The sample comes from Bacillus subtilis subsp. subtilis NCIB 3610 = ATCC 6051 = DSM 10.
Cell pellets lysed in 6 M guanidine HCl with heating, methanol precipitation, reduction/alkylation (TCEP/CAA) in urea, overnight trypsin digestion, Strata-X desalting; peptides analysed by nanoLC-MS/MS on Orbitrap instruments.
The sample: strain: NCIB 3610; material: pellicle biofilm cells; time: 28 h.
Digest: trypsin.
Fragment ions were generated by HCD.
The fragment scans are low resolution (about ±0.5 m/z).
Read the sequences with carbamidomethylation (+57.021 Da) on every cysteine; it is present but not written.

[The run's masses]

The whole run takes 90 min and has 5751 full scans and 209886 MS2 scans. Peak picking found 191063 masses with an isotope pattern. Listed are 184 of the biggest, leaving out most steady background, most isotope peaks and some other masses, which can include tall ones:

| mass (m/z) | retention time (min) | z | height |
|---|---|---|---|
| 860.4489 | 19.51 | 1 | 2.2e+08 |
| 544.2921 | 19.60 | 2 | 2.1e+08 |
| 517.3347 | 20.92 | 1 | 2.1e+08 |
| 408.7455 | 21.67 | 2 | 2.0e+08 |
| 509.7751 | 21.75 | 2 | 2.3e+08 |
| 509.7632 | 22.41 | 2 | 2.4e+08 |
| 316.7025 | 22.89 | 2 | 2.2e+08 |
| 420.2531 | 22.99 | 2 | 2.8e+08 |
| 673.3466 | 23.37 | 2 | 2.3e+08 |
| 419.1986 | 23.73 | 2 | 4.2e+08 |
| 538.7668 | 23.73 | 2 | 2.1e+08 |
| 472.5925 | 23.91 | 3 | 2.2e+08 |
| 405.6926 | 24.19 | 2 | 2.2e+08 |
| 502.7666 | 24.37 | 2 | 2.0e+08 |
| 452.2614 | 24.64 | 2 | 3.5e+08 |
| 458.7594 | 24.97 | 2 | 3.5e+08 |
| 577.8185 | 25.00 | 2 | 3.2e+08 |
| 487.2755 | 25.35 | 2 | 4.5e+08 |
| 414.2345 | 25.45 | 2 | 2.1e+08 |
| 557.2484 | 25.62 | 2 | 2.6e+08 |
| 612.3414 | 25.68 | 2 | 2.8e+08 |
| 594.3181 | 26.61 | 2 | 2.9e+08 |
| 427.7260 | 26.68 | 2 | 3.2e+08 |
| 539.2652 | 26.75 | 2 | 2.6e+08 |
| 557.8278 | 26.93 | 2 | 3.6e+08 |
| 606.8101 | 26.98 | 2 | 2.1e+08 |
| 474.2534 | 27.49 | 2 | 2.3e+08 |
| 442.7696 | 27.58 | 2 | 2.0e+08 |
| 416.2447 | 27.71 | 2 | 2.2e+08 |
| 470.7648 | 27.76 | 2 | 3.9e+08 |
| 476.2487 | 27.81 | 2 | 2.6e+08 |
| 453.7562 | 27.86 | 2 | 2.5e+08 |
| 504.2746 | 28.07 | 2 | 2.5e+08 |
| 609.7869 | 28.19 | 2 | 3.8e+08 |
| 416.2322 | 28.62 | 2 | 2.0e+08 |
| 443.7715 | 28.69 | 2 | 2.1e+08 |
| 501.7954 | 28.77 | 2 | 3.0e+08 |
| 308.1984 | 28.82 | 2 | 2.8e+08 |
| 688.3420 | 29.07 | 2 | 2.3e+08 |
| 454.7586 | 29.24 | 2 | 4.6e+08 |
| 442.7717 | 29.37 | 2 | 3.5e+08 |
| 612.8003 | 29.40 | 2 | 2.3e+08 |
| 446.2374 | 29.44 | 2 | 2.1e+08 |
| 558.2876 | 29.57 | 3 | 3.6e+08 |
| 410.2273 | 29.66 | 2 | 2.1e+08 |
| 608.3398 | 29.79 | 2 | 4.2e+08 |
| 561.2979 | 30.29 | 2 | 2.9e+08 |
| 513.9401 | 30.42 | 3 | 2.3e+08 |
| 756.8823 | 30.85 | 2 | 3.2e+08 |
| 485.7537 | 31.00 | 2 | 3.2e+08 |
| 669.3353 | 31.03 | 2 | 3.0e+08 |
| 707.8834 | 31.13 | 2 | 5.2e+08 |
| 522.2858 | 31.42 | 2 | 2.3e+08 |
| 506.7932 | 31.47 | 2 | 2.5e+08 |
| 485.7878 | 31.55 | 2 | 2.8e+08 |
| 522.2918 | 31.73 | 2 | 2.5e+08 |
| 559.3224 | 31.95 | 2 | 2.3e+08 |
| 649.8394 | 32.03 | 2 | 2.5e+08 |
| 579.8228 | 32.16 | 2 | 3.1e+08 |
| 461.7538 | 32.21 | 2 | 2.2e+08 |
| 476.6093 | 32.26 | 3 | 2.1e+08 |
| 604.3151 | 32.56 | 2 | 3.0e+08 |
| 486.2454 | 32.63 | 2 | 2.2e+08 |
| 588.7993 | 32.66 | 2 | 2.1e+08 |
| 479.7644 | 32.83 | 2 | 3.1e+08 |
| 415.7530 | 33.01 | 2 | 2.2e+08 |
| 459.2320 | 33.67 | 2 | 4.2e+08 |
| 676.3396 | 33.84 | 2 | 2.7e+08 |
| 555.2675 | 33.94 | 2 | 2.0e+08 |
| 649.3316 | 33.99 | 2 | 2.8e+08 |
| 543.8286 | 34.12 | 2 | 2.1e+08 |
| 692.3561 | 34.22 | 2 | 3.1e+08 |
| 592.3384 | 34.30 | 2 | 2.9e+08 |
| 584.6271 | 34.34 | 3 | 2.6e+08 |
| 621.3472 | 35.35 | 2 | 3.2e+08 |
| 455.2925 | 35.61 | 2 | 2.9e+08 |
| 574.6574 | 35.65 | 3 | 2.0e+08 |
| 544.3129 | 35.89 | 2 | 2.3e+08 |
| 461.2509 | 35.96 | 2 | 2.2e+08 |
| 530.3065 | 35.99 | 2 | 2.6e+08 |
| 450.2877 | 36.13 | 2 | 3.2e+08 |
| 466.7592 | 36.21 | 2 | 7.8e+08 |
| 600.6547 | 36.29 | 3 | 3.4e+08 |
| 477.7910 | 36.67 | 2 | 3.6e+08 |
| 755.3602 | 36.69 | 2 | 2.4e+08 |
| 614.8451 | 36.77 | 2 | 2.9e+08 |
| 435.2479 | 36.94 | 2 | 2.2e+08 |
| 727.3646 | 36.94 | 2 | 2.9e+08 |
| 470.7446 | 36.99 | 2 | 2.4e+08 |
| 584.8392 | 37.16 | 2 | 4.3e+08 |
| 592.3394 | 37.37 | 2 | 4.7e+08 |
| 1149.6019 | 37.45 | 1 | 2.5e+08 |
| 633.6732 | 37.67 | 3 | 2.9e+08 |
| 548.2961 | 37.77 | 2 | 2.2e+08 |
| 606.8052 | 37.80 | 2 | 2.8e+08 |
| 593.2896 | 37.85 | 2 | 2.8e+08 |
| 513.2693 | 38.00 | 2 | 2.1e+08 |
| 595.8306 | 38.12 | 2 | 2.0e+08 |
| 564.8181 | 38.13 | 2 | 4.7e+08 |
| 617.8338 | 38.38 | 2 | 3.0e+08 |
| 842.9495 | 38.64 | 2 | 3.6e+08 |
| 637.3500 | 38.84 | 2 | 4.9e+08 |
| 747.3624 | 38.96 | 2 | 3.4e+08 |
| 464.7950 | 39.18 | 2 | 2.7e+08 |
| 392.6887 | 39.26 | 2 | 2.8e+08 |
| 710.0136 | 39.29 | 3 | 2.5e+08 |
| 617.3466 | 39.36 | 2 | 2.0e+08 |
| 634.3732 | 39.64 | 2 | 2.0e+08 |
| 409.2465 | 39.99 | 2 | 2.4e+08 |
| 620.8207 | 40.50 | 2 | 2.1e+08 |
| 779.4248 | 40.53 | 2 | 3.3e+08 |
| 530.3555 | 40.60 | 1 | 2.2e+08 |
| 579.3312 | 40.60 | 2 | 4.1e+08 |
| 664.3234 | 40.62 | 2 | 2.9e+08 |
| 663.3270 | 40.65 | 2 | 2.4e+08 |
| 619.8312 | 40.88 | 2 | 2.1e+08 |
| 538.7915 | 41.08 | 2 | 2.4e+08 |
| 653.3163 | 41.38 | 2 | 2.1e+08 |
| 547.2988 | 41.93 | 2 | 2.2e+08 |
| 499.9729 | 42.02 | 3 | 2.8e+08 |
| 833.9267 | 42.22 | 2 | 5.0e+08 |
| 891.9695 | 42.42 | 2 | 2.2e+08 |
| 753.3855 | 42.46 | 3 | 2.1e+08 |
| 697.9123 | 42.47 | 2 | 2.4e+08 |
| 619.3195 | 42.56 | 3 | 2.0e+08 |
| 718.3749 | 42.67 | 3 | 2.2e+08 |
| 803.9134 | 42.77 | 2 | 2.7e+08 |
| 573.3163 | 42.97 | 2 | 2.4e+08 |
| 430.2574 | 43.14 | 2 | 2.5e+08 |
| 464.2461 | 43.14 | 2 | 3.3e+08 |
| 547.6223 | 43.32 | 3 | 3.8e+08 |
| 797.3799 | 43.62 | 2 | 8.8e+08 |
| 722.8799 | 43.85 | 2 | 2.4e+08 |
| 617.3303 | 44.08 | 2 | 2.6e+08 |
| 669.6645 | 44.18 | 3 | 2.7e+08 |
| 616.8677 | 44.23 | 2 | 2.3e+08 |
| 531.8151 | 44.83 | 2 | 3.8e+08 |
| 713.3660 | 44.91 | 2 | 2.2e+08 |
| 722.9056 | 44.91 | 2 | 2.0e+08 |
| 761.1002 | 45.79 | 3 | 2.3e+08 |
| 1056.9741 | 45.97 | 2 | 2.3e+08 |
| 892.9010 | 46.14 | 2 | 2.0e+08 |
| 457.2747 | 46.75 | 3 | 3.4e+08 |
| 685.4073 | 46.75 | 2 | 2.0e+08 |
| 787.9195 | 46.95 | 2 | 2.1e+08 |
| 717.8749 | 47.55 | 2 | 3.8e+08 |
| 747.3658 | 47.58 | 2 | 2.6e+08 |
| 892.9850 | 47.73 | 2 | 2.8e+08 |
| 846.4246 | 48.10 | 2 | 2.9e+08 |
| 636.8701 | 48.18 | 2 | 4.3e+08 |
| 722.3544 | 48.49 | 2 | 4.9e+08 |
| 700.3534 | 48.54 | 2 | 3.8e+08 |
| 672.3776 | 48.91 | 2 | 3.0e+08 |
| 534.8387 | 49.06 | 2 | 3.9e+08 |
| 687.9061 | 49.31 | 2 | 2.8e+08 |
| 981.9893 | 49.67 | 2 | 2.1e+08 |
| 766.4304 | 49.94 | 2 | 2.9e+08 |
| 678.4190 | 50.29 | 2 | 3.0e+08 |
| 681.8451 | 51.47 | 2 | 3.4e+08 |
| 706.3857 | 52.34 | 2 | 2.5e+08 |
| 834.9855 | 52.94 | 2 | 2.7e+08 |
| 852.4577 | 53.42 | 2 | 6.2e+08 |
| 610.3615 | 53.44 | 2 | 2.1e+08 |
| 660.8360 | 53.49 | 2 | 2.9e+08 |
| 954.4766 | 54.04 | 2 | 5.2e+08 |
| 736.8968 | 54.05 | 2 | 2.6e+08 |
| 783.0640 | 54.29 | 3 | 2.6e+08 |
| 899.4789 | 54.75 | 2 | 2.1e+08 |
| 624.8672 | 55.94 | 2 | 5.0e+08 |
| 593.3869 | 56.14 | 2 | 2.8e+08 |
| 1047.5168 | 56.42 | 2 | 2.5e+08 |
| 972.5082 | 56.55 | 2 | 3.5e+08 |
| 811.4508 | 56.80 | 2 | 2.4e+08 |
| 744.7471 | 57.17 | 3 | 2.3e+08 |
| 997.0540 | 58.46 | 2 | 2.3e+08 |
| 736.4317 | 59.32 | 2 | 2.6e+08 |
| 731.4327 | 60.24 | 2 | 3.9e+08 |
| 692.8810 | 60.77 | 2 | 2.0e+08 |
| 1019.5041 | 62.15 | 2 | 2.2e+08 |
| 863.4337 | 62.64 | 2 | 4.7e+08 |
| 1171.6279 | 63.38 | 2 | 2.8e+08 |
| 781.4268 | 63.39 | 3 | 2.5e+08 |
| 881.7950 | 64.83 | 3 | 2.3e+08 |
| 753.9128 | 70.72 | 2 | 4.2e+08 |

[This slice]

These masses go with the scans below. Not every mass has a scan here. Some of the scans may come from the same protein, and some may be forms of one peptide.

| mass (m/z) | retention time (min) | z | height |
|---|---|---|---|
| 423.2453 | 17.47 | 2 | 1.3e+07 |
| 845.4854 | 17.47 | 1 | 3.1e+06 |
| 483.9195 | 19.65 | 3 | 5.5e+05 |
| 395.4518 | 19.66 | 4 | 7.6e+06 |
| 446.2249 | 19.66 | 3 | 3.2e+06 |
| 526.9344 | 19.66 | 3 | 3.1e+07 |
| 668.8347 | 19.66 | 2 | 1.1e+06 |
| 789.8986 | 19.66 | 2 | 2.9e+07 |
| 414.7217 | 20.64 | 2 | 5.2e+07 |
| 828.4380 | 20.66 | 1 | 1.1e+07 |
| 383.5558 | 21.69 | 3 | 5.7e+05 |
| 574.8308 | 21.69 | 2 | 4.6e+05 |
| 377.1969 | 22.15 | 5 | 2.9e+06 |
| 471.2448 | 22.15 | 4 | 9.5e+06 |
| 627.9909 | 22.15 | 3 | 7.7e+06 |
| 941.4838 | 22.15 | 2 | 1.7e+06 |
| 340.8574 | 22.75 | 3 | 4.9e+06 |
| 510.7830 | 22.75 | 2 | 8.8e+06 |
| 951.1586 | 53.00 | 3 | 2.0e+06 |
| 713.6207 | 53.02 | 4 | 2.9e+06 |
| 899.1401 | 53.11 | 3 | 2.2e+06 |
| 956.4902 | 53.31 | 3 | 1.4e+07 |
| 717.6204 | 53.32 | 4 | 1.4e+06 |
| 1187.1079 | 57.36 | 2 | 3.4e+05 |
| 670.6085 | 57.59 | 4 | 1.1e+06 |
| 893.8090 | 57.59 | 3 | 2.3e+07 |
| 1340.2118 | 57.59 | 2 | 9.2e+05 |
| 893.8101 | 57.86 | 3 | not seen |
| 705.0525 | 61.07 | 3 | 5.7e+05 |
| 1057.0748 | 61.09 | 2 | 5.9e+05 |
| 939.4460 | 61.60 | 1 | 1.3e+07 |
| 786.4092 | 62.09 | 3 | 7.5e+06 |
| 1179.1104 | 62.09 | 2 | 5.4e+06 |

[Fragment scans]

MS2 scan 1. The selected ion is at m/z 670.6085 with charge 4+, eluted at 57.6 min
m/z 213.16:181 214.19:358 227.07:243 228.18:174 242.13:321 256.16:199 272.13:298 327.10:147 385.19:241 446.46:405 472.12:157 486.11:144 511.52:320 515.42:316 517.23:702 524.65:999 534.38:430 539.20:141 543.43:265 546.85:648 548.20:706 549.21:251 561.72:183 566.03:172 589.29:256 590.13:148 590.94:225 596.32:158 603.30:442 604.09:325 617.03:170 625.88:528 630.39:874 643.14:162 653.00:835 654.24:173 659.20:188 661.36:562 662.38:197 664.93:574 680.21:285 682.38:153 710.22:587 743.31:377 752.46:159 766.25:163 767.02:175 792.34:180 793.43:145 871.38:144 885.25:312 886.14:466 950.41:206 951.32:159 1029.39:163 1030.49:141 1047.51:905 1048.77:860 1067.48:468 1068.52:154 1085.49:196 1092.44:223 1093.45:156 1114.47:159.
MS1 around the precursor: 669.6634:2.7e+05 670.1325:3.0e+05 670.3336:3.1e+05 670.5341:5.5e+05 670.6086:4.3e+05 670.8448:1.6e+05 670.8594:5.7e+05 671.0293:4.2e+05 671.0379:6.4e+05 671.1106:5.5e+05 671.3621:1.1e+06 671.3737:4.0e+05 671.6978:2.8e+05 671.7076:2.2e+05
Plausible peptides:
1. PPKEDLPDAEIVNLTPGTMLYLPR - 99%
Source protein: Uncharacterized protein YxbC (yxbC, P46327)
Annotation: y9+ 1047.51; b12++ 653.00; y4+ 548.20; b10++ 546.85; b13++ 710.22; y5+ 661.36; b11++ 603.30; y2+ 272.13; b6+ 680.21; y3+ 385.19; b10+ 1092.44; y8+ 950.41; y5+ iso1 662.38; y6+ 792.34; b14++ 766.25; y20++ 1114.47; y8+ iso1 951.32; b10+ iso1 1093.45; a5+ 539.20

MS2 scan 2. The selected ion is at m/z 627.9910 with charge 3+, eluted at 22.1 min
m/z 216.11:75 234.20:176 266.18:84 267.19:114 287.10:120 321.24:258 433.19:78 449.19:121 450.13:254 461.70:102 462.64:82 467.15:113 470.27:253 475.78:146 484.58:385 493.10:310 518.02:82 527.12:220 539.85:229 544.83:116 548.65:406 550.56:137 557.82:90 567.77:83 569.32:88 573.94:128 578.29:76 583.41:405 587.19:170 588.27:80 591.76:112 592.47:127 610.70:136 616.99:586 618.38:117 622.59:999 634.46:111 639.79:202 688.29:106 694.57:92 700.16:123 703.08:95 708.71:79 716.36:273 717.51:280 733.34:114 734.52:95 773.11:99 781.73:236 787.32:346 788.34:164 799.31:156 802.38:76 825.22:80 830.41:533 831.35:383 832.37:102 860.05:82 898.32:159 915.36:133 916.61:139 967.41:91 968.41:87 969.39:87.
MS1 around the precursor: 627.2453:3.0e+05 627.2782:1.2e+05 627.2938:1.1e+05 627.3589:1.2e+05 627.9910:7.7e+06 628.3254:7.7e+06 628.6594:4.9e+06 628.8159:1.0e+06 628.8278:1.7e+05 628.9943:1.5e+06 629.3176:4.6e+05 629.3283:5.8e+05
Plausible peptides:
1. FRELAVNHQSLHESSK - 99%
Source protein: Uncharacterized protein YxbC (yxbC, P46327)
Annotation: b7+ 830.41; b9++ 548.65; b8++ 484.58; y7+ 787.32; b6+ 716.36; y3+ 321.24; y4+ 450.13; y2+ 234.20; y5+ 587.19; y7+ iso1 788.34; y8+ 915.36; y6+ 700.16; b2-NH3+ 287.10; b10++ 591.76; b8+ 967.41; y5+ iso1 588.27; b3+ 433.19; a7+ 802.38; y2-H2O+ 216.11

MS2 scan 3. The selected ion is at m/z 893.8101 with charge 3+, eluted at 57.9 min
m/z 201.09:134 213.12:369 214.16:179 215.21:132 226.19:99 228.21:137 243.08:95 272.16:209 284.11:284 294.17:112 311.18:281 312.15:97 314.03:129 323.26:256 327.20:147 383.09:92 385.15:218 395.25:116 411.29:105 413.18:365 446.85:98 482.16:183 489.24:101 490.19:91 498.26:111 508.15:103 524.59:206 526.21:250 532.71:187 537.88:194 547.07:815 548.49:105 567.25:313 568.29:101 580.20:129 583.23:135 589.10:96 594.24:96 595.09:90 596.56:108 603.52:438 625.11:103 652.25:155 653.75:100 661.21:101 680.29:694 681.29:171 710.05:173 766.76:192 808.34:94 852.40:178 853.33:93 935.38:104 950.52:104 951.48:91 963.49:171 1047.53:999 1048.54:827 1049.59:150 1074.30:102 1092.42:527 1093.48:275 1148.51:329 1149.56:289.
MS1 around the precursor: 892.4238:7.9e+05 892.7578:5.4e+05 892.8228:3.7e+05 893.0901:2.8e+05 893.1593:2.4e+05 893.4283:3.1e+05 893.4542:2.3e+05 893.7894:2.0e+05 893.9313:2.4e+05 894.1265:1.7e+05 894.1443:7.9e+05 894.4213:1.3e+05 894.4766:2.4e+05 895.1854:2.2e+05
The same neutral mass as scan 1, at another charge and at about the same time. The peaks in common include scan 1's b10++, b11++, b13++, y2+, y3+, y5+, y8+ and y9+.
Plausible peptides:
1. PPKEDLPDAEIVNLTPGTMLYLPR - 99%
Source protein: Uncharacterized protein YxbC (yxbC, P46327)
Annotation: y9+ 1047.53; y9+ iso1 1048.54; b10++ 547.07; b6+ 680.29; b10+ 1092.42; b11++ 603.52; y10+ 1148.51; b5+ 567.25; y10+ iso1 1149.56; b5++ 284.11; b10+ iso1 1093.48; b3+ 323.26; y3+ 385.15; y2+ 272.16; b9++ 482.16; b13++ 710.05; b6+ iso1 681.29; b9+ 963.49; y8+ 950.52; b5+ iso1 568.29; y5+ 661.21; b8++ 446.85

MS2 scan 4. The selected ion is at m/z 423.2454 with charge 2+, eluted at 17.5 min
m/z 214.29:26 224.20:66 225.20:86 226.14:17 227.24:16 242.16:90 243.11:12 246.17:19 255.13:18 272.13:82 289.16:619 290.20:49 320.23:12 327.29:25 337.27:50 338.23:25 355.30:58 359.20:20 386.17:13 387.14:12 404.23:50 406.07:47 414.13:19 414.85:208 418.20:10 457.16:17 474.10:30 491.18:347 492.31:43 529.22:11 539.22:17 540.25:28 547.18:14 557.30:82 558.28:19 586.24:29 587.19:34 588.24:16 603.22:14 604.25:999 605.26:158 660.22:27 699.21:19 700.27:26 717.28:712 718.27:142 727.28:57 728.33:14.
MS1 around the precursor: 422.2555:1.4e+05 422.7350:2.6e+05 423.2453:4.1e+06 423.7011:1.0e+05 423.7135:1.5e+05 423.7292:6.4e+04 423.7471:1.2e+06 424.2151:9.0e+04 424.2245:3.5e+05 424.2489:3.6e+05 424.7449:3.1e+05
Plausible peptides:
1. KLISDNR - 99%
Source protein: Uncharacterized protein YxbC (yxbC, P46327)
Annotation: y5+ 604.25; y6+ 717.28; y2+ 289.16; y4+ 491.18; y5+ iso1 605.26; y6+ iso1 718.27; b2+ 242.16; b2-NH3+ 225.20; y2-NH3+ 272.13; b5+ 557.30; b2-H2O+ 224.20; b3+ 355.30; b3-H2O+ 337.27; y3+ 404.23; y4+ iso1 492.31; y5-NH3+ 587.19; y4-NH3+ 474.10; y5-H2O+ 586.24; b5-NH3+ 540.25; y6-NH3+ 700.27; a2+ 214.29; a3+ 327.29; b5+ iso1 558.28; y5-NH3+ iso1 588.24

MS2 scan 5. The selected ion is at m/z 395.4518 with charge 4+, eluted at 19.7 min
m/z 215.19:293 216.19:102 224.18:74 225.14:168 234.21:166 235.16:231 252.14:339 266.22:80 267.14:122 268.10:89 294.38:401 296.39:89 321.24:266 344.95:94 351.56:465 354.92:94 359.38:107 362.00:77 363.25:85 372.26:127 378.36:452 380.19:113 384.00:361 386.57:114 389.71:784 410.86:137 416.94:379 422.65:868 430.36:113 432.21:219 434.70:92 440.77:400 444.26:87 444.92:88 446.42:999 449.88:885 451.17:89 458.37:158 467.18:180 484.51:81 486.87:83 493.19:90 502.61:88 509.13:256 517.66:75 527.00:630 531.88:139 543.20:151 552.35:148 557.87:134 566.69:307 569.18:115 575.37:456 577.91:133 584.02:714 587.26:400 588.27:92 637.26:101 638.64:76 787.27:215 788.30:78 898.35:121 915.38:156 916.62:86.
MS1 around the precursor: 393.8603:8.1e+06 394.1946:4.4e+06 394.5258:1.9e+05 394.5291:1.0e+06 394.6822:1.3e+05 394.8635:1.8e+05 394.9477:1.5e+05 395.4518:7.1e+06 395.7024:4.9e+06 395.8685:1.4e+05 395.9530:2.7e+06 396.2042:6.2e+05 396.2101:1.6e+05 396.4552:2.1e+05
Relative to scan 2, the neutral mass is about 303.17 Da lighter. The peaks in common include that scan's y2+, y3+, y5+, y7+ and y8+.
Plausible peptides:
1. ELAVNHQSLHESSK - 99%
Source protein: Uncharacterized protein YxbC (yxbC, P46327)
Annotation: y12+++ 446.42; y11+++ 422.65; y10+++ 389.71; y10++ 584.02; y9++ 527.00; y9+++ 351.56; y5++ 294.38; y5+ 587.26; y3+ 321.24; b5-H2O+ 509.13; y7+ 787.27; b2-H2O+ 225.14; y2+ 234.21; y8++ 458.37; y8+ 915.38; y5-H2O+ 569.18; y5+ iso1 588.27; y7+ iso1 788.30; y9-H2O++ 517.66

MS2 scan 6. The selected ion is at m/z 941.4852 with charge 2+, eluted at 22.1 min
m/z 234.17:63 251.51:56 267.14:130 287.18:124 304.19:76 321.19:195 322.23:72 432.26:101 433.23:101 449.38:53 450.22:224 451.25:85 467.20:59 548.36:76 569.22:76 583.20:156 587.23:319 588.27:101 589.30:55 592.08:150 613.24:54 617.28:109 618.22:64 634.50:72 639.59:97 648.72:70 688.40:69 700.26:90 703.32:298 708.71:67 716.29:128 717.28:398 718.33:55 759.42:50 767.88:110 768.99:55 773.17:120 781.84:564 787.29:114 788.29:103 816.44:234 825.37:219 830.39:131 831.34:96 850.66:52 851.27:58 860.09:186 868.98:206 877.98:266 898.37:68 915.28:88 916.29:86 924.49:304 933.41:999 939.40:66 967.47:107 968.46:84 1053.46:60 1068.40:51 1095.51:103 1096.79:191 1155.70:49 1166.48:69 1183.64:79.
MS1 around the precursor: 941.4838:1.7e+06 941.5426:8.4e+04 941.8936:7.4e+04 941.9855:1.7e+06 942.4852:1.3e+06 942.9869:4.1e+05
The same neutral mass as scan 2, in a different charge state and at about the same time. The peaks in common include scan 2's b8+, y2+, y3+, y4+, y5+, y6+, y7+ and y8+.
Plausible peptides:
1. FRELAVNHQSLHESSK - 99%
Source protein: Uncharacterized protein YxbC (yxbC, P46327)
Annotation: p-NH3++ 933.41; b13++ 781.84; b12++ 717.28; y5+ 587.23; y4+ 450.22; y3+ 321.19; b7+ 830.39; b6+ 716.29; b2-NH3+ 287.18; y7+ 787.29; b5+ 617.28; b8+ 967.47; b9+ 1095.51; y4-H2O+ 432.26; y5+ iso1 588.27; y6+ 700.26; y8+ 915.28; y4+ iso1 451.25; b8+ iso1 968.46; y5-H2O+ 569.22; a6+ 688.40; y10+ 1166.48; y8-NH3+ 898.37; a8+ 939.40; y2+ 234.17

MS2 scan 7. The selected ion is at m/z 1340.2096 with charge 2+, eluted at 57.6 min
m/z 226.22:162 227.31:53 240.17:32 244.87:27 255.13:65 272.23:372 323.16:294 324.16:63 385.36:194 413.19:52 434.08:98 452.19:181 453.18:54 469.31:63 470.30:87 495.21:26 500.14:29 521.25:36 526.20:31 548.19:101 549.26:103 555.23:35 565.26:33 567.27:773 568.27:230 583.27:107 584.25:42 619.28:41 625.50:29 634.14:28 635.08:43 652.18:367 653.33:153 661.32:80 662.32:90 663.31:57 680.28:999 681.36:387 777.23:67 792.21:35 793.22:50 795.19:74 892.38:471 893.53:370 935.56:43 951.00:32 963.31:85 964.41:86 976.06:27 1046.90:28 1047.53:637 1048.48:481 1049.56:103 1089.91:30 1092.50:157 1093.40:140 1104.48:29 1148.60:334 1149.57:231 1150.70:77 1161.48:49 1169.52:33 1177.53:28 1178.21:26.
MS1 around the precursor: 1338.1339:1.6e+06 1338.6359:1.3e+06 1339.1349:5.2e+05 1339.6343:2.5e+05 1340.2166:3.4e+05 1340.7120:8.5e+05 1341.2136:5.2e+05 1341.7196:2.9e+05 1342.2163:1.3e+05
The same neutral mass as scan 1, in a different charge state and at about the same time. Recurring here: scan 1's b6+, b10+, y2+, y3+, y4+, y5+ and y9+.
Plausible peptides:
1. PPKEDLPDAEIVNLTPGTMLYLPR - 99%
Source protein: Uncharacterized protein YxbC (yxbC, P46327)
Annotation: b6+ 680.28; b5+ 567.27; y9+ 1047.53; y9+ iso1 1048.48; b8+ 892.38; b6+ iso1 681.36; y2+ 272.23; y10+ 1148.60; b3+ 323.16; y10+ iso1 1149.57; b5+ iso1 568.27; y3+ 385.36; b4+ 452.19; b10+ 1092.50; b5-H2O+ 549.26; y4+ 548.19; b4-H2O+ 434.08; b6-H2O+ 662.32; b9+ 963.31; y5+ 661.32; y2-NH3+ 255.13; b4+ iso1 453.18; a11+ 1177.53

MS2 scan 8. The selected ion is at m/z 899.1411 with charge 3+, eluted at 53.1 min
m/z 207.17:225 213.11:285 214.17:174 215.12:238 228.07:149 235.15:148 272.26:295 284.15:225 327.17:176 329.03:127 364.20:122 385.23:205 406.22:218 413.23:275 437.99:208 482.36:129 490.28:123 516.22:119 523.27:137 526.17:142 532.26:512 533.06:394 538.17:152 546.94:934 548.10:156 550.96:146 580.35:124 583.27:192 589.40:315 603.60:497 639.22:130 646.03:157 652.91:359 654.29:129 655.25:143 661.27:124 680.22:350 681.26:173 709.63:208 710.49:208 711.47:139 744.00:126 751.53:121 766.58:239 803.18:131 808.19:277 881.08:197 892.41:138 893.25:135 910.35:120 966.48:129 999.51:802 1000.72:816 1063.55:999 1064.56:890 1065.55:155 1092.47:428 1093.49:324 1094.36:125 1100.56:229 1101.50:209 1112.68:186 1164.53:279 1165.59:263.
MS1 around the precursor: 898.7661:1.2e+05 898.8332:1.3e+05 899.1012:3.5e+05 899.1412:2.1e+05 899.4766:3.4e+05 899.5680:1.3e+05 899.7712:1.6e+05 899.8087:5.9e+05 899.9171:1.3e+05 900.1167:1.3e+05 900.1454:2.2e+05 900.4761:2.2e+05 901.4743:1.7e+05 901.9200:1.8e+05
Against scan 3, this peptide measures about 15.99 Da heavier. The peaks in common include that scan's b6+, b9++, b10+, b10++, b11++, y2+, y3+ and y5+. Shifted by that mass: scan 3's y8+ to 966.48, y9+ to 1063.55, y10+ to 1164.53.
Plausible peptides:
1. PPKEDLPDAEIVNLTPGTM(ox)LYLPR - 99%
Source protein: Uncharacterized protein YxbC (yxbC, P46327)
Annotation: y9+ 1063.55; b10++ 546.94; y9++ 532.26; b11++ 603.60; b10+ 1092.47; b12++ 652.91; b6+ 680.22; b10+ iso1 1093.49; y2+ 272.26; y10+ 1164.53; y6+ or b15-H2O++ 808.19; b14++ 766.58; b5++ 284.15; y3+ 385.23; b6+ iso1 681.26; b8+ 892.41; b9++ 482.36; y8+ 966.48; y5+ 661.27

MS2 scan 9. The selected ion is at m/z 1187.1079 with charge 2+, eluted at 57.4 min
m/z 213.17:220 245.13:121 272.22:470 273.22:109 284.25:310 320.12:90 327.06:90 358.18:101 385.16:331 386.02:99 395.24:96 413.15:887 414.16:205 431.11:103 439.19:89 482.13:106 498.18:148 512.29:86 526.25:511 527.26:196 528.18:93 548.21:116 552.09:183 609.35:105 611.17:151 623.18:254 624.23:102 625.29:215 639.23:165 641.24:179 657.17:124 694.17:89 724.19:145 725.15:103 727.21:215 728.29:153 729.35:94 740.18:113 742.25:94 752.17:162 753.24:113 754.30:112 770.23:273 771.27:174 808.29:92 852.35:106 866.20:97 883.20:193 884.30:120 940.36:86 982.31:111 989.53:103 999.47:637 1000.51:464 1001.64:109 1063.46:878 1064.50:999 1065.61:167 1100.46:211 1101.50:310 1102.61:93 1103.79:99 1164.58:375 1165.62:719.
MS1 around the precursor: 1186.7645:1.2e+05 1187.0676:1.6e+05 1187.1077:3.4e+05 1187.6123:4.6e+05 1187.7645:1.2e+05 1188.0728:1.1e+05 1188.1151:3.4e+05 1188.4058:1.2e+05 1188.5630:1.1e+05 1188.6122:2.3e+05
Relative to scan 8, the neutral mass is about 322.20 Da lighter. Recurring here: scan 8's y2+, y3+, y9+ and y10+. Shifted by that mass: that scan's b6+ to 358.18 (b3+ here), b10+ to 770.23 (b7+ here).
Plausible peptides:
1. EDLPDAEIVNLTPGTM(ox)LYLPR - 99%
Source protein: Uncharacterized protein YxbC (yxbC, P46327)
Annotation: y9+ 1063.46; y2+ 272.22; y10+ 1164.58; y3+ 385.16; b7+ 770.23; b6-H2O+ 623.18; b8+ 883.20; b5-H2O+ 552.09; b6+ 641.24; b7+ iso1 771.27; y11++ 639.23; b7-H2O+ 752.17; b2+ 245.13; b8+ iso1 884.30; y4+ 548.21; b9+ 982.31; b6-H2O+ iso1 624.23; b3+ 358.18; y3+ iso1 386.02; a7+ 742.25; y6+ 808.29

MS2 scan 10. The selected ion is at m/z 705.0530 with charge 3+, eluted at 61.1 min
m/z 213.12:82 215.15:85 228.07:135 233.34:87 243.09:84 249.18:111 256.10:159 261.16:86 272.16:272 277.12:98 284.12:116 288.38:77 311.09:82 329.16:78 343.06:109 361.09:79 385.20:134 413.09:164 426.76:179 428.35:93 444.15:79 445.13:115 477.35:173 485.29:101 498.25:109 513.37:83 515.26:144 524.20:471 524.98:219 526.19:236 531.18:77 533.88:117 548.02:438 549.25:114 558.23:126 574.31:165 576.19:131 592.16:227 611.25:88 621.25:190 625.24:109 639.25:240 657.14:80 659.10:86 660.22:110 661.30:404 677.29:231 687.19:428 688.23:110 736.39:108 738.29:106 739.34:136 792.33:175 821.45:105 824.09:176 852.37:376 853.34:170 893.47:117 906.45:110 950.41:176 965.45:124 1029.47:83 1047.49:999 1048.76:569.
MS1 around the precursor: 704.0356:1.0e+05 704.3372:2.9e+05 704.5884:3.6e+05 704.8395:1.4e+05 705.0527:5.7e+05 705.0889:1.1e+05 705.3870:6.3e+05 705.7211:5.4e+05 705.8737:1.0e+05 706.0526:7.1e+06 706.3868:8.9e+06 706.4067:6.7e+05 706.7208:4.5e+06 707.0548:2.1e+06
Compared with scan 7, this peptide measures about 566.27 Da lighter. Shared peaks include that scan's y2+, y3+, y5+ and y9+. Moved by the same mass: that scan's b10+ to 526.19 (b5+ here).
Plausible peptides:
1. LPDAEIVNLTPGTMLYLPR - 99%
Source protein: Uncharacterized protein YxbC (yxbC, P46327)
Annotation: y9+ 1047.49; y9++ 524.20; y5+ 661.30; b8+ 852.37; y2+ 272.16; b6+ 639.25; b5+ 526.19; b6-H2O+ 621.25; y8+ 950.41; y6+ 792.33; b8+ iso1 853.34; y3+ 385.20; b9+ 965.45; b10++ 533.88; y7+ 893.47; b7+ 738.29; a6+ or b12++ 611.25; y4-NH3+ 531.18

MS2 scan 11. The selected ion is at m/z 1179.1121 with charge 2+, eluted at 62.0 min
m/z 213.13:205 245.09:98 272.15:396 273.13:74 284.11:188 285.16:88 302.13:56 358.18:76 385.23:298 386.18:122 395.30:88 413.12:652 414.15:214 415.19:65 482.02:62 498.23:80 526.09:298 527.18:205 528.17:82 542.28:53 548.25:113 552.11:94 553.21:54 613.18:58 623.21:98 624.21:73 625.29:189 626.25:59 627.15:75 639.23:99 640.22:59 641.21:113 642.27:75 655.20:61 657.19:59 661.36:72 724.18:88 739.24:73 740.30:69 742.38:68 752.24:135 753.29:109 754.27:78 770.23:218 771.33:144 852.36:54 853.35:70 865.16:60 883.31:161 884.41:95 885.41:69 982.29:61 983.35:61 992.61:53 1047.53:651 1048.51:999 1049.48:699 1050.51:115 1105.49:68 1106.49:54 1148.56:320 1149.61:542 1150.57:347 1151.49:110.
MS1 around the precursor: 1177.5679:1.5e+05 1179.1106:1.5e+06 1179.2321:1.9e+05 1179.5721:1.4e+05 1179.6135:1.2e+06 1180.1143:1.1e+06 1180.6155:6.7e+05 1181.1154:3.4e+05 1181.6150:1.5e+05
Against scan 9, this peptide measures about 15.99 Da lighter. Shared peaks include that scan's b3+, b6+, b7+, b8+, b9+, y2+, y3+ and y4+. Moved by the same mass: scan 9's y9+ to 1047.53, y10+ to 1148.56.
Plausible peptides:
1. EDLPDAEIVNLTPGTMLYLPR - 99%
Source protein: Uncharacterized protein YxbC (yxbC, P46327)
Annotation: y9+ 1047.53; y2+ 272.15; y10+ 1148.56; y3+ 385.23; b7+ 770.23; b8+ 883.31; b7-H2O+ 752.24; y4+ 548.25; b6+ 641.21; b2+ 245.09; b6-H2O+ 623.21; b8+ iso1 884.41; b5-H2O+ 552.11; b3+ 358.18; y5+ 661.36; a7+ 742.38; b9+ 982.29; a6+ 613.18; a5+ 542.28

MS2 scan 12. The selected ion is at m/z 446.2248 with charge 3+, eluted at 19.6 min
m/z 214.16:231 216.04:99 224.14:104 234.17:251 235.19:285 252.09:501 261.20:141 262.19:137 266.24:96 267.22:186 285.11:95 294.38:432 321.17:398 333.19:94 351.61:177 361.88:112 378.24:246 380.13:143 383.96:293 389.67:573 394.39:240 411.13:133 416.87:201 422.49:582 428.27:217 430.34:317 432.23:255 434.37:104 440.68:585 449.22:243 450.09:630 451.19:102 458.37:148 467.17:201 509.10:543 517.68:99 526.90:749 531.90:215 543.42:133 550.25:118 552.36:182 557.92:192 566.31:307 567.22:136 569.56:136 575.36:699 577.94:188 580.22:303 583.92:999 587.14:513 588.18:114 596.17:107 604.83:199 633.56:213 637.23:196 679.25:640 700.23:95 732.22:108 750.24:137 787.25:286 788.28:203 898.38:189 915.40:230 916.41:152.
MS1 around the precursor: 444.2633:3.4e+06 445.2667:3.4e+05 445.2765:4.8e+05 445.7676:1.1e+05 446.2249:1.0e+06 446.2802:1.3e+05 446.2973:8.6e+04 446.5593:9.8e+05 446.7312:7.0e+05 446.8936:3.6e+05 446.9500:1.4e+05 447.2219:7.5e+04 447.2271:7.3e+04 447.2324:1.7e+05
Relative to scan 5, the neutral mass is about 242.13 Da lighter. The two peak together, so the shorter may have broken off the longer in the ion source. Recurring here: that scan's y5+, y5++, y7+, y8+, y8++, y9++, y10++ and y10+++.
Plausible peptides:
1. AVNHQSLHESSK - 99%
Source protein: Uncharacterized protein YxbC (yxbC, P46327)
Annotation: y10++ 583.92; y9++ 526.90; y4+ 450.09; y10+++ 389.67; b9++ 509.10; y5+ 587.14; y5++ 294.38; y3+ 321.17; y7+ 787.25; y2+ 234.17; y7++ 394.39; y8+ 915.40; y11++ 633.56; b6+ 637.23; b10++ 552.36; y8+ iso1 916.41; y8++ 458.37; b7+ 750.24; b5+ 550.25; y5+ iso1 588.18; y4+ iso1 451.19; y2-H2O+ 216.04; y6+ 700.23; b3+ 285.11

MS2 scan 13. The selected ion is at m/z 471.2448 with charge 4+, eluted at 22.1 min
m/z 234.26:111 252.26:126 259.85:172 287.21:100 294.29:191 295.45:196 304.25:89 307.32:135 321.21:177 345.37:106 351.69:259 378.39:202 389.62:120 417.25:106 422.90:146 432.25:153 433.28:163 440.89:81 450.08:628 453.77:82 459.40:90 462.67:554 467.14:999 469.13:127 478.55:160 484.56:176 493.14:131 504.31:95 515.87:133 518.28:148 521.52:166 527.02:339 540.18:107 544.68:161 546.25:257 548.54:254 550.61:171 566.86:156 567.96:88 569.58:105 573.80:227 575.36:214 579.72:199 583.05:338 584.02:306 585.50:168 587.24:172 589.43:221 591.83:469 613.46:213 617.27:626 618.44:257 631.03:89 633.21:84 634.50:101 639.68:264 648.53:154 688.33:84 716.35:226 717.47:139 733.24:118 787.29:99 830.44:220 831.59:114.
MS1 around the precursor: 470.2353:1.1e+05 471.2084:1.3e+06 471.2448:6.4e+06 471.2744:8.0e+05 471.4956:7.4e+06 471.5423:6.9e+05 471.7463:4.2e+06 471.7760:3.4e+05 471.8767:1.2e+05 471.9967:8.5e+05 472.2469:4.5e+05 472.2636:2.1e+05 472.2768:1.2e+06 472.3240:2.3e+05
The same neutral mass as scan 2, at another charge and at about the same time. The peaks in common include scan 2's b6+, b7+, b9++, b10++, y3+, y4+, y5+ and y7+.
Plausible peptides:
1. FRELAVNHQSLHESSK - 99%
Source protein: Uncharacterized protein YxbC (yxbC, P46327)
Annotation: y4+ 450.08; b5+ 617.27; b10++ 591.83; y9++ or y14+++ 527.02; b4+ 546.25; b5+ iso1 618.44; b9++ 548.54; b6+ 716.35; b7+ 830.44; y3+ 321.21; y5+ 587.24; b11++ 648.53; b7+ iso1 831.59; y7+ 787.29; y11++ 633.21

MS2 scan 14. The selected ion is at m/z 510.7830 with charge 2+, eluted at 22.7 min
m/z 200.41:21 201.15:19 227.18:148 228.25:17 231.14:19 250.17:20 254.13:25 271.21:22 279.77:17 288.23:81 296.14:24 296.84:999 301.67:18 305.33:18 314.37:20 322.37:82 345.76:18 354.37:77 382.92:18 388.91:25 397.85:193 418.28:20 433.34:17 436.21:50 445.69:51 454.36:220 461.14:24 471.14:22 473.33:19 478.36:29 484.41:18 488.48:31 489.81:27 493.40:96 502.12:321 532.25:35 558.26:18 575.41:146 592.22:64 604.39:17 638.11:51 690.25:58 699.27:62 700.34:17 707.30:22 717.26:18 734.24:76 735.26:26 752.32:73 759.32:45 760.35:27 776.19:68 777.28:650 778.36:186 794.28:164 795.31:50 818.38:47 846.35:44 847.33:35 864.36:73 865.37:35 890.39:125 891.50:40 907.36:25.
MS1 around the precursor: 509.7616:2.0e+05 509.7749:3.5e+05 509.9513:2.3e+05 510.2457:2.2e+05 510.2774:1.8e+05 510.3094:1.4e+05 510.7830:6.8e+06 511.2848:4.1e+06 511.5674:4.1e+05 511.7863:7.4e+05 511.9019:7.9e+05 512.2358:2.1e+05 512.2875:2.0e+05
Plausible peptides:
1. LISDNRFR - 99%
Source protein: Uncharacterized protein YxbC (yxbC, P46327)
Annotation: y4++ 296.84; y6-NH3+ 777.28; p-H2O++ 502.12; y7++ 454.36; y6++ 397.85; y6-NH3+ iso1 778.36; y6+ 794.28; b2+ 227.18; y7-NH3+ 890.39; y6-H2O+ 776.19; y4+ 592.22; b6+ 699.27; y5-NH3+ 690.25; y6+ iso1 795.31; a7+ 818.38; b7+ 846.35; y7-NH3+ iso1 891.50; y7+ 907.36; b3-H2O+ 296.14; y3-NH3+ 461.14; y5+ 707.30; b6+ iso1 700.34

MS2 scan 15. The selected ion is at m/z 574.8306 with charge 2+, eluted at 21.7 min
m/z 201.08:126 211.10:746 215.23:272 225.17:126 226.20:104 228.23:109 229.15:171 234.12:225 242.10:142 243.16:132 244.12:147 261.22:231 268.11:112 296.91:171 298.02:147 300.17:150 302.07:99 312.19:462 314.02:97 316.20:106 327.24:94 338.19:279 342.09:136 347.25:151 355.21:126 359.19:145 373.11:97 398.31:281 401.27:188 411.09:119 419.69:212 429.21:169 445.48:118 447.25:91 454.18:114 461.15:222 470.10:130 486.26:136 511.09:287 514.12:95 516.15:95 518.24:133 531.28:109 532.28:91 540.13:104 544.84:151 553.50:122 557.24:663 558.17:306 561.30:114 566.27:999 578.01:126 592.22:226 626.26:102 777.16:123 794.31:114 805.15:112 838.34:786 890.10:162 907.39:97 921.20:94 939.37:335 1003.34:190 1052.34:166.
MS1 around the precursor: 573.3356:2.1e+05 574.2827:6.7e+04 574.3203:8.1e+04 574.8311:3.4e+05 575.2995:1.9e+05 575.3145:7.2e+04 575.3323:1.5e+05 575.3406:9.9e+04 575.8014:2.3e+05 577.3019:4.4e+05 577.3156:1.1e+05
Compared with scan 14, the neutral mass is about 128.10 Da heavier. Shared peaks include scan 14's y4+, y4++, y6+ and y7+. Moved by the same mass: scan 14's b2+ to 355.21 (b3+ here).
Plausible peptides:
1. KLISDNRFR - 90%
Source protein: Uncharacterized protein YxbC (yxbC, P46327)
Annotation: p-H2O++ 566.27; b5+ 557.24; b5+ iso1 558.17; b3-NH3+ 338.19; y4+ 592.22; y4++ 296.91; b2+ 242.10; b2-NH3+ 225.17; b3+ 355.21; y6+ 794.31; y7+ 907.39; a3+ 327.24

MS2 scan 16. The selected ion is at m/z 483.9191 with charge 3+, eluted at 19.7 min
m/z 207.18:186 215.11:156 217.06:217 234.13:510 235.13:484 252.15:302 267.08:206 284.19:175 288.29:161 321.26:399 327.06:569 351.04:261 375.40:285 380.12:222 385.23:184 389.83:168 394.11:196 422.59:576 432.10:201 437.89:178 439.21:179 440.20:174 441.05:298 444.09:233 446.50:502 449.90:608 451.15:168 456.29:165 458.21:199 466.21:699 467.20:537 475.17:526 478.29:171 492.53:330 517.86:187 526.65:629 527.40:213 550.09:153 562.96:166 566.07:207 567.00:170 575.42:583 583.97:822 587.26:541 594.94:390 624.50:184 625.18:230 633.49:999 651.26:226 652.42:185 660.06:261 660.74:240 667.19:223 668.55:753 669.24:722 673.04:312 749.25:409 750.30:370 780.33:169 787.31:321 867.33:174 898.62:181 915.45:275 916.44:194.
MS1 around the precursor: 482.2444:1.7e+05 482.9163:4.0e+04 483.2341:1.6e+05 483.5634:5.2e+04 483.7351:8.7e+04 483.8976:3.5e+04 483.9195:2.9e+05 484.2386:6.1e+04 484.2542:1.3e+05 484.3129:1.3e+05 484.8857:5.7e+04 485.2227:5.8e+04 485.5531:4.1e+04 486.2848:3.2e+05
Against scan 12, this peptide measures about 113.08 Da heavier. The two peak together, so the shorter may have broken off the longer in the ion source. The peaks in common include scan 12's y7+, y7++, y8+, y8++, y9++, y10++, y10+++ and y11++.
Plausible peptides:
1. LAVNHQSLHESSK - 99%
Source protein: Uncharacterized protein YxbC (yxbC, P46327)
Annotation: y11++ 633.49; y10++ 583.97; y12++ 669.24; y9++ 526.65; y11+++ 422.59; y5+ 587.26; y2+ 234.13; y12+++ 446.50; y3+ 321.26; y7+ 787.31; y8+ 915.45; y2-NH3+ 217.06; b8++ or y4-H2O+ 432.10; y8++ 458.21; y7++ 394.11; y8+ iso1 916.44; b3+ 284.19; y10+++ 389.83

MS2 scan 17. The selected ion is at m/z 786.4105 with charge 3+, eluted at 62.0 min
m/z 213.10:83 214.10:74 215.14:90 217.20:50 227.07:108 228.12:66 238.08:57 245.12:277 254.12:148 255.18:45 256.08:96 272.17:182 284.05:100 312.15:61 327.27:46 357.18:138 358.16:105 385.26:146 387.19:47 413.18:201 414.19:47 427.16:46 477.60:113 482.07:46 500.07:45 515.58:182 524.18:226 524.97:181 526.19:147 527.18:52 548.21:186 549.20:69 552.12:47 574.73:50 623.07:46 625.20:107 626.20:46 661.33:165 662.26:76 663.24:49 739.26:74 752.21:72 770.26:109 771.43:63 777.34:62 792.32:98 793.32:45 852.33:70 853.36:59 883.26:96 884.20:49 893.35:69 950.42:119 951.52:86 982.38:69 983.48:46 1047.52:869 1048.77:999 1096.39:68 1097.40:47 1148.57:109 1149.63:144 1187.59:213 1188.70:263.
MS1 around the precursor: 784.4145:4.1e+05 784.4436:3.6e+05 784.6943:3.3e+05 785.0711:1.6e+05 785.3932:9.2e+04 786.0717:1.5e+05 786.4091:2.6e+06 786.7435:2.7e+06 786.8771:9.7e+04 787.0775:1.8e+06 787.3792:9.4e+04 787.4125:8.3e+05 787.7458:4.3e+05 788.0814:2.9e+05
Same neutral mass as scan 11, at another charge and at about the same time. Recurring here: scan 11's b8+, b9+, y2+, y3+, y4+, y5+, y9+ and y10+.
Plausible peptides:
1. EDLPDAEIVNLTPGTMLYLPR - 99%
Source protein: Uncharacterized protein YxbC (yxbC, P46327)
Annotation: y9+ 1047.52; b2+ 245.12; y9++ 524.18; y4+ 548.21; y2+ 272.17; y5+ 661.33; y2-H2O+ 254.12; y3+ 385.26; y8+ 950.42; b7+ 770.26; y10+ 1148.57; b2-H2O+ 227.07; y6+ 792.32; b8+ 883.26; y8+ iso1 951.52; y5+ iso1 662.26; b7-H2O+ 752.21; y4+ iso1 549.20; b9+ 982.38; y7+ 893.35; b10+ 1096.39; b7+ iso1 771.43; y10++ 574.73; b8+ iso1 884.20; b5-H2O+ 552.12; b10+ iso1 1097.40; b9+ iso1 983.48; a4+ 427.16; y6+ iso1 793.32

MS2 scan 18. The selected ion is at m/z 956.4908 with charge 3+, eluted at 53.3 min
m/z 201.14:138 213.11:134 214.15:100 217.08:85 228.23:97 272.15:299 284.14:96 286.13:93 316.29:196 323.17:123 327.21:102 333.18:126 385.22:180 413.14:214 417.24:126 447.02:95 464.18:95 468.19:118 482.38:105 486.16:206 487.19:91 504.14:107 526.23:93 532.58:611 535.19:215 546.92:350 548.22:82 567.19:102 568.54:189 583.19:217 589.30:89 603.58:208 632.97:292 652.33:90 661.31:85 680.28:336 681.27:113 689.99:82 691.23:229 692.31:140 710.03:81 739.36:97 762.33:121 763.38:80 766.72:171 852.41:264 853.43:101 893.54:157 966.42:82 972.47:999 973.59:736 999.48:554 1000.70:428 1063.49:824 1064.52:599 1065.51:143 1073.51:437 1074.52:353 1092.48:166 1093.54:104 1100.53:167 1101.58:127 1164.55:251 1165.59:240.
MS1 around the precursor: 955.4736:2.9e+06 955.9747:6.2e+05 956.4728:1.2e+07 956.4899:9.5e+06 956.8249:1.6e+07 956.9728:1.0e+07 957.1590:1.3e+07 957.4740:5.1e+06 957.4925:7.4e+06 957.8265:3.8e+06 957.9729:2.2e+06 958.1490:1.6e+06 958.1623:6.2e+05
Relative to scan 8, this peptide measures about 172.05 Da heavier. Shared peaks include scan 8's y2+, y3+, y5+, y8+, y9+ and y10+. Moved by the same mass, divided by the ion's charge: scan 8's b9++ to 568.54 (b11++ here), b10++ to 632.97 (b12++ here).
Plausible peptides:
1. GDPPKEDLPDAEIVNLTPGTM(ox)LYLPR - 90%
Source protein: Uncharacterized protein YxbC (yxbC, P46327)
Annotation: y9+ 1063.49; b10++ or y9++ 532.58; y18-H2O++ 999.48; b13-H2O++ 680.28; y2+ 272.15; b12++ 632.97; b8+ or b16++ 852.41; y10+ 1164.55; b11++ 568.54; y3+ 385.22; b7+ or b14++ 739.36; y5+ 661.31; y4+ 548.22; y8+ 966.42

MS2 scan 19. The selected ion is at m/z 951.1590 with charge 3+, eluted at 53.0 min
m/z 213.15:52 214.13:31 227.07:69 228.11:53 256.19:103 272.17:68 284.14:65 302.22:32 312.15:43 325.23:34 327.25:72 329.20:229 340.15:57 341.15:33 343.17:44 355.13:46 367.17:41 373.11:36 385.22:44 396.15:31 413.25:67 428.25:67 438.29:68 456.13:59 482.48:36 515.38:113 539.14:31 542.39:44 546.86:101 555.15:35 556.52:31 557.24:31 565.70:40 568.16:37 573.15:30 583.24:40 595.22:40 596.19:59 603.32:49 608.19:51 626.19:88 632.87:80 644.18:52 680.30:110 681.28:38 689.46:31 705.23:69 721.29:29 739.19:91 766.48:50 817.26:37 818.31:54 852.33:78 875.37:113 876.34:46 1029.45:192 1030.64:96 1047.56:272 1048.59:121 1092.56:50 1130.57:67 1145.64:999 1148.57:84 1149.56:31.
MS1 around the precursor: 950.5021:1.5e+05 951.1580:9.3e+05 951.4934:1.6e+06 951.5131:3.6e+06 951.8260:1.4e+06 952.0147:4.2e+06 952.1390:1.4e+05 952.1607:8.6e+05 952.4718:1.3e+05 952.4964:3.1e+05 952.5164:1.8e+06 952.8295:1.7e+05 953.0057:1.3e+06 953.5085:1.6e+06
Compared with scan 18, the neutral mass is about 16.00 Da lighter. Recurring here: scan 18's b12++, y2+ and y3+. Shifted by that mass: that scan's y9+ to 1047.56, y10+ to 1148.57.
Plausible peptides:
1. GDPPKEDLPDAEIVNLTPGTMLYLPR - 90%
Source protein: Uncharacterized protein YxbC (yxbC, P46327)
Annotation: y9+ 1047.56; y9-H2O+ 1029.45; y9+ iso1 1048.59; y7-H2O+ 875.37; b13-H2O++ 680.30; b7+ or b14++ 739.19; y10+ 1148.57; b12++ 632.87; b8+ 852.33; y2+ 272.17; y10-H2O+ 1130.57; y7-H2O+ iso1 876.34; y3+ 385.22; y10+ iso1 1149.56; b13++ 689.46; b7-H2O+ 721.29

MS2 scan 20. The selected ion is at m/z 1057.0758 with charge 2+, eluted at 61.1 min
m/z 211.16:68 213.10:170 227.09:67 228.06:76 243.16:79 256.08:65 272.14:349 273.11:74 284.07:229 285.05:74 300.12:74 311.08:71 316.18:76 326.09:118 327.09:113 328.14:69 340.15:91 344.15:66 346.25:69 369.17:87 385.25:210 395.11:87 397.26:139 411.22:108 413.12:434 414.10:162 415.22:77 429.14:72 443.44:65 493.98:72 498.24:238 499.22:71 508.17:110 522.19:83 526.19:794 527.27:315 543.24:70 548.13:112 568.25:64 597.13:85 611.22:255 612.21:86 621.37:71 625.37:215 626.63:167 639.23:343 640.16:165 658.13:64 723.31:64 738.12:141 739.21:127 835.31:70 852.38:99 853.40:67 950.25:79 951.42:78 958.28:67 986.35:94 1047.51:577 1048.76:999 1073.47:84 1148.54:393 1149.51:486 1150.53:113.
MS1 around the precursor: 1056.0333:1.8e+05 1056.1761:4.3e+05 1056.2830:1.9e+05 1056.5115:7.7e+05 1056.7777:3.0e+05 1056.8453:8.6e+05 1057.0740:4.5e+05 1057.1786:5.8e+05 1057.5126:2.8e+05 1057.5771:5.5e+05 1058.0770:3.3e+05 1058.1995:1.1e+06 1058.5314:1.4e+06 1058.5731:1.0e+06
The same neutral mass as scan 10, in a different charge state and at about the same time. The peaks in common include scan 10's b5+, b6+, b8+, y2+, y3+ and y9+.
Plausible peptides:
1. LPDAEIVNLTPGTMLYLPR - 99%
Source protein: Uncharacterized protein YxbC (yxbC, P46327)
Annotation: b5+ 526.19; y9+ 1047.51; y10+ 1148.54; y2+ 272.14; b6+ 639.23; b5+ iso1 527.27; a6+ 611.22; a5+ 498.24; y3+ 385.25; b6+ iso1 640.16; y13++ 738.12; b4+ 397.26; b3+ 326.09; y4+ 548.13; b5-H2O+ 508.17; b8+ 852.38; a4+ 369.17; b6-H2O+ 621.37; b8-NH3+ 835.31; b2+ 211.16; b8+ iso1 853.40

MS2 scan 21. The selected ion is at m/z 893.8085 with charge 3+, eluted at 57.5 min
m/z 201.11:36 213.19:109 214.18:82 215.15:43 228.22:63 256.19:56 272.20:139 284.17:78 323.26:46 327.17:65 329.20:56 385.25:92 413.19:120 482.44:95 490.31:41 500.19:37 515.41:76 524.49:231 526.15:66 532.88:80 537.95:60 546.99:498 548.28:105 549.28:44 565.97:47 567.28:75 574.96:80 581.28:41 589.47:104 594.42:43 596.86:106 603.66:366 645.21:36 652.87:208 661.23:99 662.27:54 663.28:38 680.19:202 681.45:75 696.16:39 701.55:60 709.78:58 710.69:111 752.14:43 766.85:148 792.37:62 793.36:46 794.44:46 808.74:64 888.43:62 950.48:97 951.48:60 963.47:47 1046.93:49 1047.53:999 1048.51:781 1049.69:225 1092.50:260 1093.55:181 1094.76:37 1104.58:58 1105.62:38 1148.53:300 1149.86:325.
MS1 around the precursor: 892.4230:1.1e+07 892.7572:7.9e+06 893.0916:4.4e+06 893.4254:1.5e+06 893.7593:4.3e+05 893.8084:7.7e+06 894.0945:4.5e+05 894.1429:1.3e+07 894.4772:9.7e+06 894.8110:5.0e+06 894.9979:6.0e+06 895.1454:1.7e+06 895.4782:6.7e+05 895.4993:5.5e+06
Same neutral mass as scan 7, at another charge and at about the same time. Recurring here: scan 7's b9+, b10+, y2+, y3+, y4+, y5+, y9+ and y10+.
Plausible peptides:
1. PPKEDLPDAEIVNLTPGTMLYLPR - 99%
Source protein: Uncharacterized protein YxbC (yxbC, P46327)
Annotation: y9+ 1047.53; y9+ iso1 1048.51; b10++ 546.99; b11++ 603.66; y10+ 1148.53; b10+ 1092.50; y9++ 524.49; b12++ 652.87; b6+ 680.19; b10+ iso1 1093.55; b14++ 766.85; y2+ 272.20; y4+ 548.28; y5+ 661.23; y8+ 950.48; b9++ 482.44; y3+ 385.25; y10++ 574.96; b5++ 284.17; b5+ 567.28; y6+ 792.37; y8+ iso1 951.48; b13++ 709.78; b9+ 963.47; y14++ 794.44; b3+ 323.26

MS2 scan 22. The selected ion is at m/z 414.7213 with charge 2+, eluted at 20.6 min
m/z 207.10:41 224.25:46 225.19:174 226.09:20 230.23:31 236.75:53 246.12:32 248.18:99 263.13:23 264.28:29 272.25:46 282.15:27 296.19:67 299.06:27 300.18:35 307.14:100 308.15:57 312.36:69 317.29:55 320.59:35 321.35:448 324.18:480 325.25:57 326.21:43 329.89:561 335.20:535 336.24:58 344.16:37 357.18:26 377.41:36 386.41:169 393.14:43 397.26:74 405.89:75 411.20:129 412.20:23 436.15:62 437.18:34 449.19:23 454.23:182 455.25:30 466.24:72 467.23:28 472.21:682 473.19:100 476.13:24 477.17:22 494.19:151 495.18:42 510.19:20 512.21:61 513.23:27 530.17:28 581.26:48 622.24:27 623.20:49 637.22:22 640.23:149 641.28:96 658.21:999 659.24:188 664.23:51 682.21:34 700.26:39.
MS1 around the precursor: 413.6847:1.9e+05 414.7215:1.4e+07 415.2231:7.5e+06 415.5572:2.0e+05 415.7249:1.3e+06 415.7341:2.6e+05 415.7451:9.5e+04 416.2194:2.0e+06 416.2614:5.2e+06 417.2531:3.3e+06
Plausible peptides:
1. GLWHSTK - 99%
Source protein: Uncharacterized protein YxbC (yxbC, P46327)
Annotation: y5+ 658.21; y4+ 472.21; y5++ 329.89; y3+ 335.20; y5+ iso1 659.24; y4-H2O+ 454.23; y6++ 386.41; b4+ 494.19; y5-H2O+ 640.23; y4+ iso1 473.19; y2+ 248.18; b5+ 581.26; b4+ iso1 495.18; b6+ 682.21; b3+ 357.18

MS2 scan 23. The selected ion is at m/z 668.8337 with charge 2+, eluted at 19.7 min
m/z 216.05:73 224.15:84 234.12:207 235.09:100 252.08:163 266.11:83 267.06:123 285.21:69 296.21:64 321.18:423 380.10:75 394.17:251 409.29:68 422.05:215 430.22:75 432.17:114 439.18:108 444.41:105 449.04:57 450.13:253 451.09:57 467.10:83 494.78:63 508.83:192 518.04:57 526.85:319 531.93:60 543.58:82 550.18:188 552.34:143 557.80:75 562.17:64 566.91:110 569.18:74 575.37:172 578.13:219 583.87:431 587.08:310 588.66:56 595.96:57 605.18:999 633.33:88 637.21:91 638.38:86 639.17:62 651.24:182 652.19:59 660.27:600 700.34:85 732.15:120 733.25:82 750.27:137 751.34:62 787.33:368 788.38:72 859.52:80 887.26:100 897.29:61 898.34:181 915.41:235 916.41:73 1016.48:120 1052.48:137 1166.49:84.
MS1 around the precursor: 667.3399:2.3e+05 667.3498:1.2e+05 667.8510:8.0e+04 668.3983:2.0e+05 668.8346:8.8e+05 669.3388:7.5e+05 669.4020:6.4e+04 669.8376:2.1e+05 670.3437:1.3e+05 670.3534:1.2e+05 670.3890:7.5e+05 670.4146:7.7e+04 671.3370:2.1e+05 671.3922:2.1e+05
Same neutral mass as scan 12, in a different charge state and at about the same time. Shared peaks include scan 12's y4+, y5+, y6+, y7+, y8+, y9++, y10++ and y11++.
Plausible peptides:
1. AVNHQSLHESSK - 99%
Source protein: Uncharacterized protein YxbC (yxbC, P46327)
Annotation: y10++ 583.87; y3+ 321.18; y7+ 787.33; y9++ 526.85; y5+ 587.08; y4+ 450.13; a4+ or y7++ 394.17; y8+ 915.41; b4+ 422.05; y2+ 234.12; b9++ 508.83; b5+ 550.18; y8-NH3+ 898.34; b10++ 552.34; b7+ 750.27; y9+ 1052.48; b3-H2O+ 267.06; b9+ 1016.48; y4-H2O+ 432.17; b8++ 444.41; b8+ 887.26; b6+ 637.21; y11++ 633.33; y6+ 700.34; y10+ 1166.49; y5-H2O+ 569.18; y8+ iso1 916.41; y2-H2O+ 216.05; y7+ iso1 788.38; b3+ 285.21; b7+ iso1 751.34; y4+ iso1 451.09

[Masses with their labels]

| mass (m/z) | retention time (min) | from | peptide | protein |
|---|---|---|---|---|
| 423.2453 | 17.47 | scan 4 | KLISDNR | yxbC |
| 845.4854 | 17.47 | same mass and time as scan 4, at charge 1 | KLISDNR | yxbC |
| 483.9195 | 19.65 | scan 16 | LAVNHQSLHESSK | yxbC |
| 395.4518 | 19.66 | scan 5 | ELAVNHQSLHESSK | yxbC |
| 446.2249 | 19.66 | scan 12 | AVNHQSLHESSK | yxbC |
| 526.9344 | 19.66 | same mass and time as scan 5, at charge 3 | ELAVNHQSLHESSK | yxbC |
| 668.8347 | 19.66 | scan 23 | AVNHQSLHESSK | yxbC |
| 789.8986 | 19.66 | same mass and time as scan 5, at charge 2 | ELAVNHQSLHESSK | yxbC |
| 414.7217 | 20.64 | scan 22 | GLWHSTK | yxbC |
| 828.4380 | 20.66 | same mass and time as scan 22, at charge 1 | GLWHSTK | yxbC |
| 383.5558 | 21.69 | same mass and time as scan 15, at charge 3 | KLISDNRFR | yxbC |
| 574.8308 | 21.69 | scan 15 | KLISDNRFR | yxbC |
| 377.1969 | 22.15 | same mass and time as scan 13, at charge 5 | FRELAVNHQSLHESSK | yxbC |
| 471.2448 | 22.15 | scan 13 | FRELAVNHQSLHESSK | yxbC |
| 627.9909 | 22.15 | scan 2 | FRELAVNHQSLHESSK | yxbC |
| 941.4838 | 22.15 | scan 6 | FRELAVNHQSLHESSK | yxbC |
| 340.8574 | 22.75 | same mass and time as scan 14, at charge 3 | LISDNRFR | yxbC |
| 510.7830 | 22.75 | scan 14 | LISDNRFR | yxbC |
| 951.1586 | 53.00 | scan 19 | GDPPKEDLPDAEIVNLTPGTMLYLPR | yxbC |
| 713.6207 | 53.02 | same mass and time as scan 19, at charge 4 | GDPPKEDLPDAEIVNLTPGTMLYLPR | yxbC |
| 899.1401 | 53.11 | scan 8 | PPKEDLPDAEIVNLTPGTM(ox)LYLPR | yxbC |
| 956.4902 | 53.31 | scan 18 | GDPPKEDLPDAEIVNLTPGTM(ox)LYLPR | yxbC |
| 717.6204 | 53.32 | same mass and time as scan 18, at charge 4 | GDPPKEDLPDAEIVNLTPGTM(ox)LYLPR | yxbC |
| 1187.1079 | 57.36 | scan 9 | EDLPDAEIVNLTPGTM(ox)LYLPR | yxbC |
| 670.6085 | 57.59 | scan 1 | PPKEDLPDAEIVNLTPGTMLYLPR | yxbC |
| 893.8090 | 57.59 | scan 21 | PPKEDLPDAEIVNLTPGTMLYLPR | yxbC |
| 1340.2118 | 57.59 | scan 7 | PPKEDLPDAEIVNLTPGTMLYLPR | yxbC |
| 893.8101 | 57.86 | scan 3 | PPKEDLPDAEIVNLTPGTMLYLPR | yxbC |
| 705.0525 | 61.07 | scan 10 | LPDAEIVNLTPGTMLYLPR | yxbC |
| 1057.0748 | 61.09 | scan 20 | LPDAEIVNLTPGTMLYLPR | yxbC |
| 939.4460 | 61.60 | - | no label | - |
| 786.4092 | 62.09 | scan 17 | EDLPDAEIVNLTPGTMLYLPR | yxbC |
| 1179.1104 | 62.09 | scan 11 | EDLPDAEIVNLTPGTMLYLPR | yxbC |

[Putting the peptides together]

- Scans 1, 2, 3, 4, 5, 6, 7, 8, 9, 10, 11, 12, 13, 14, 15, 16, 17, 18, 19, 20, 21, 22 and 23: 12 peptides of Uncharacterized protein YxbC (yxbC, P46327). These scans cover residues 195-227 and 255-277 of its 330 residues.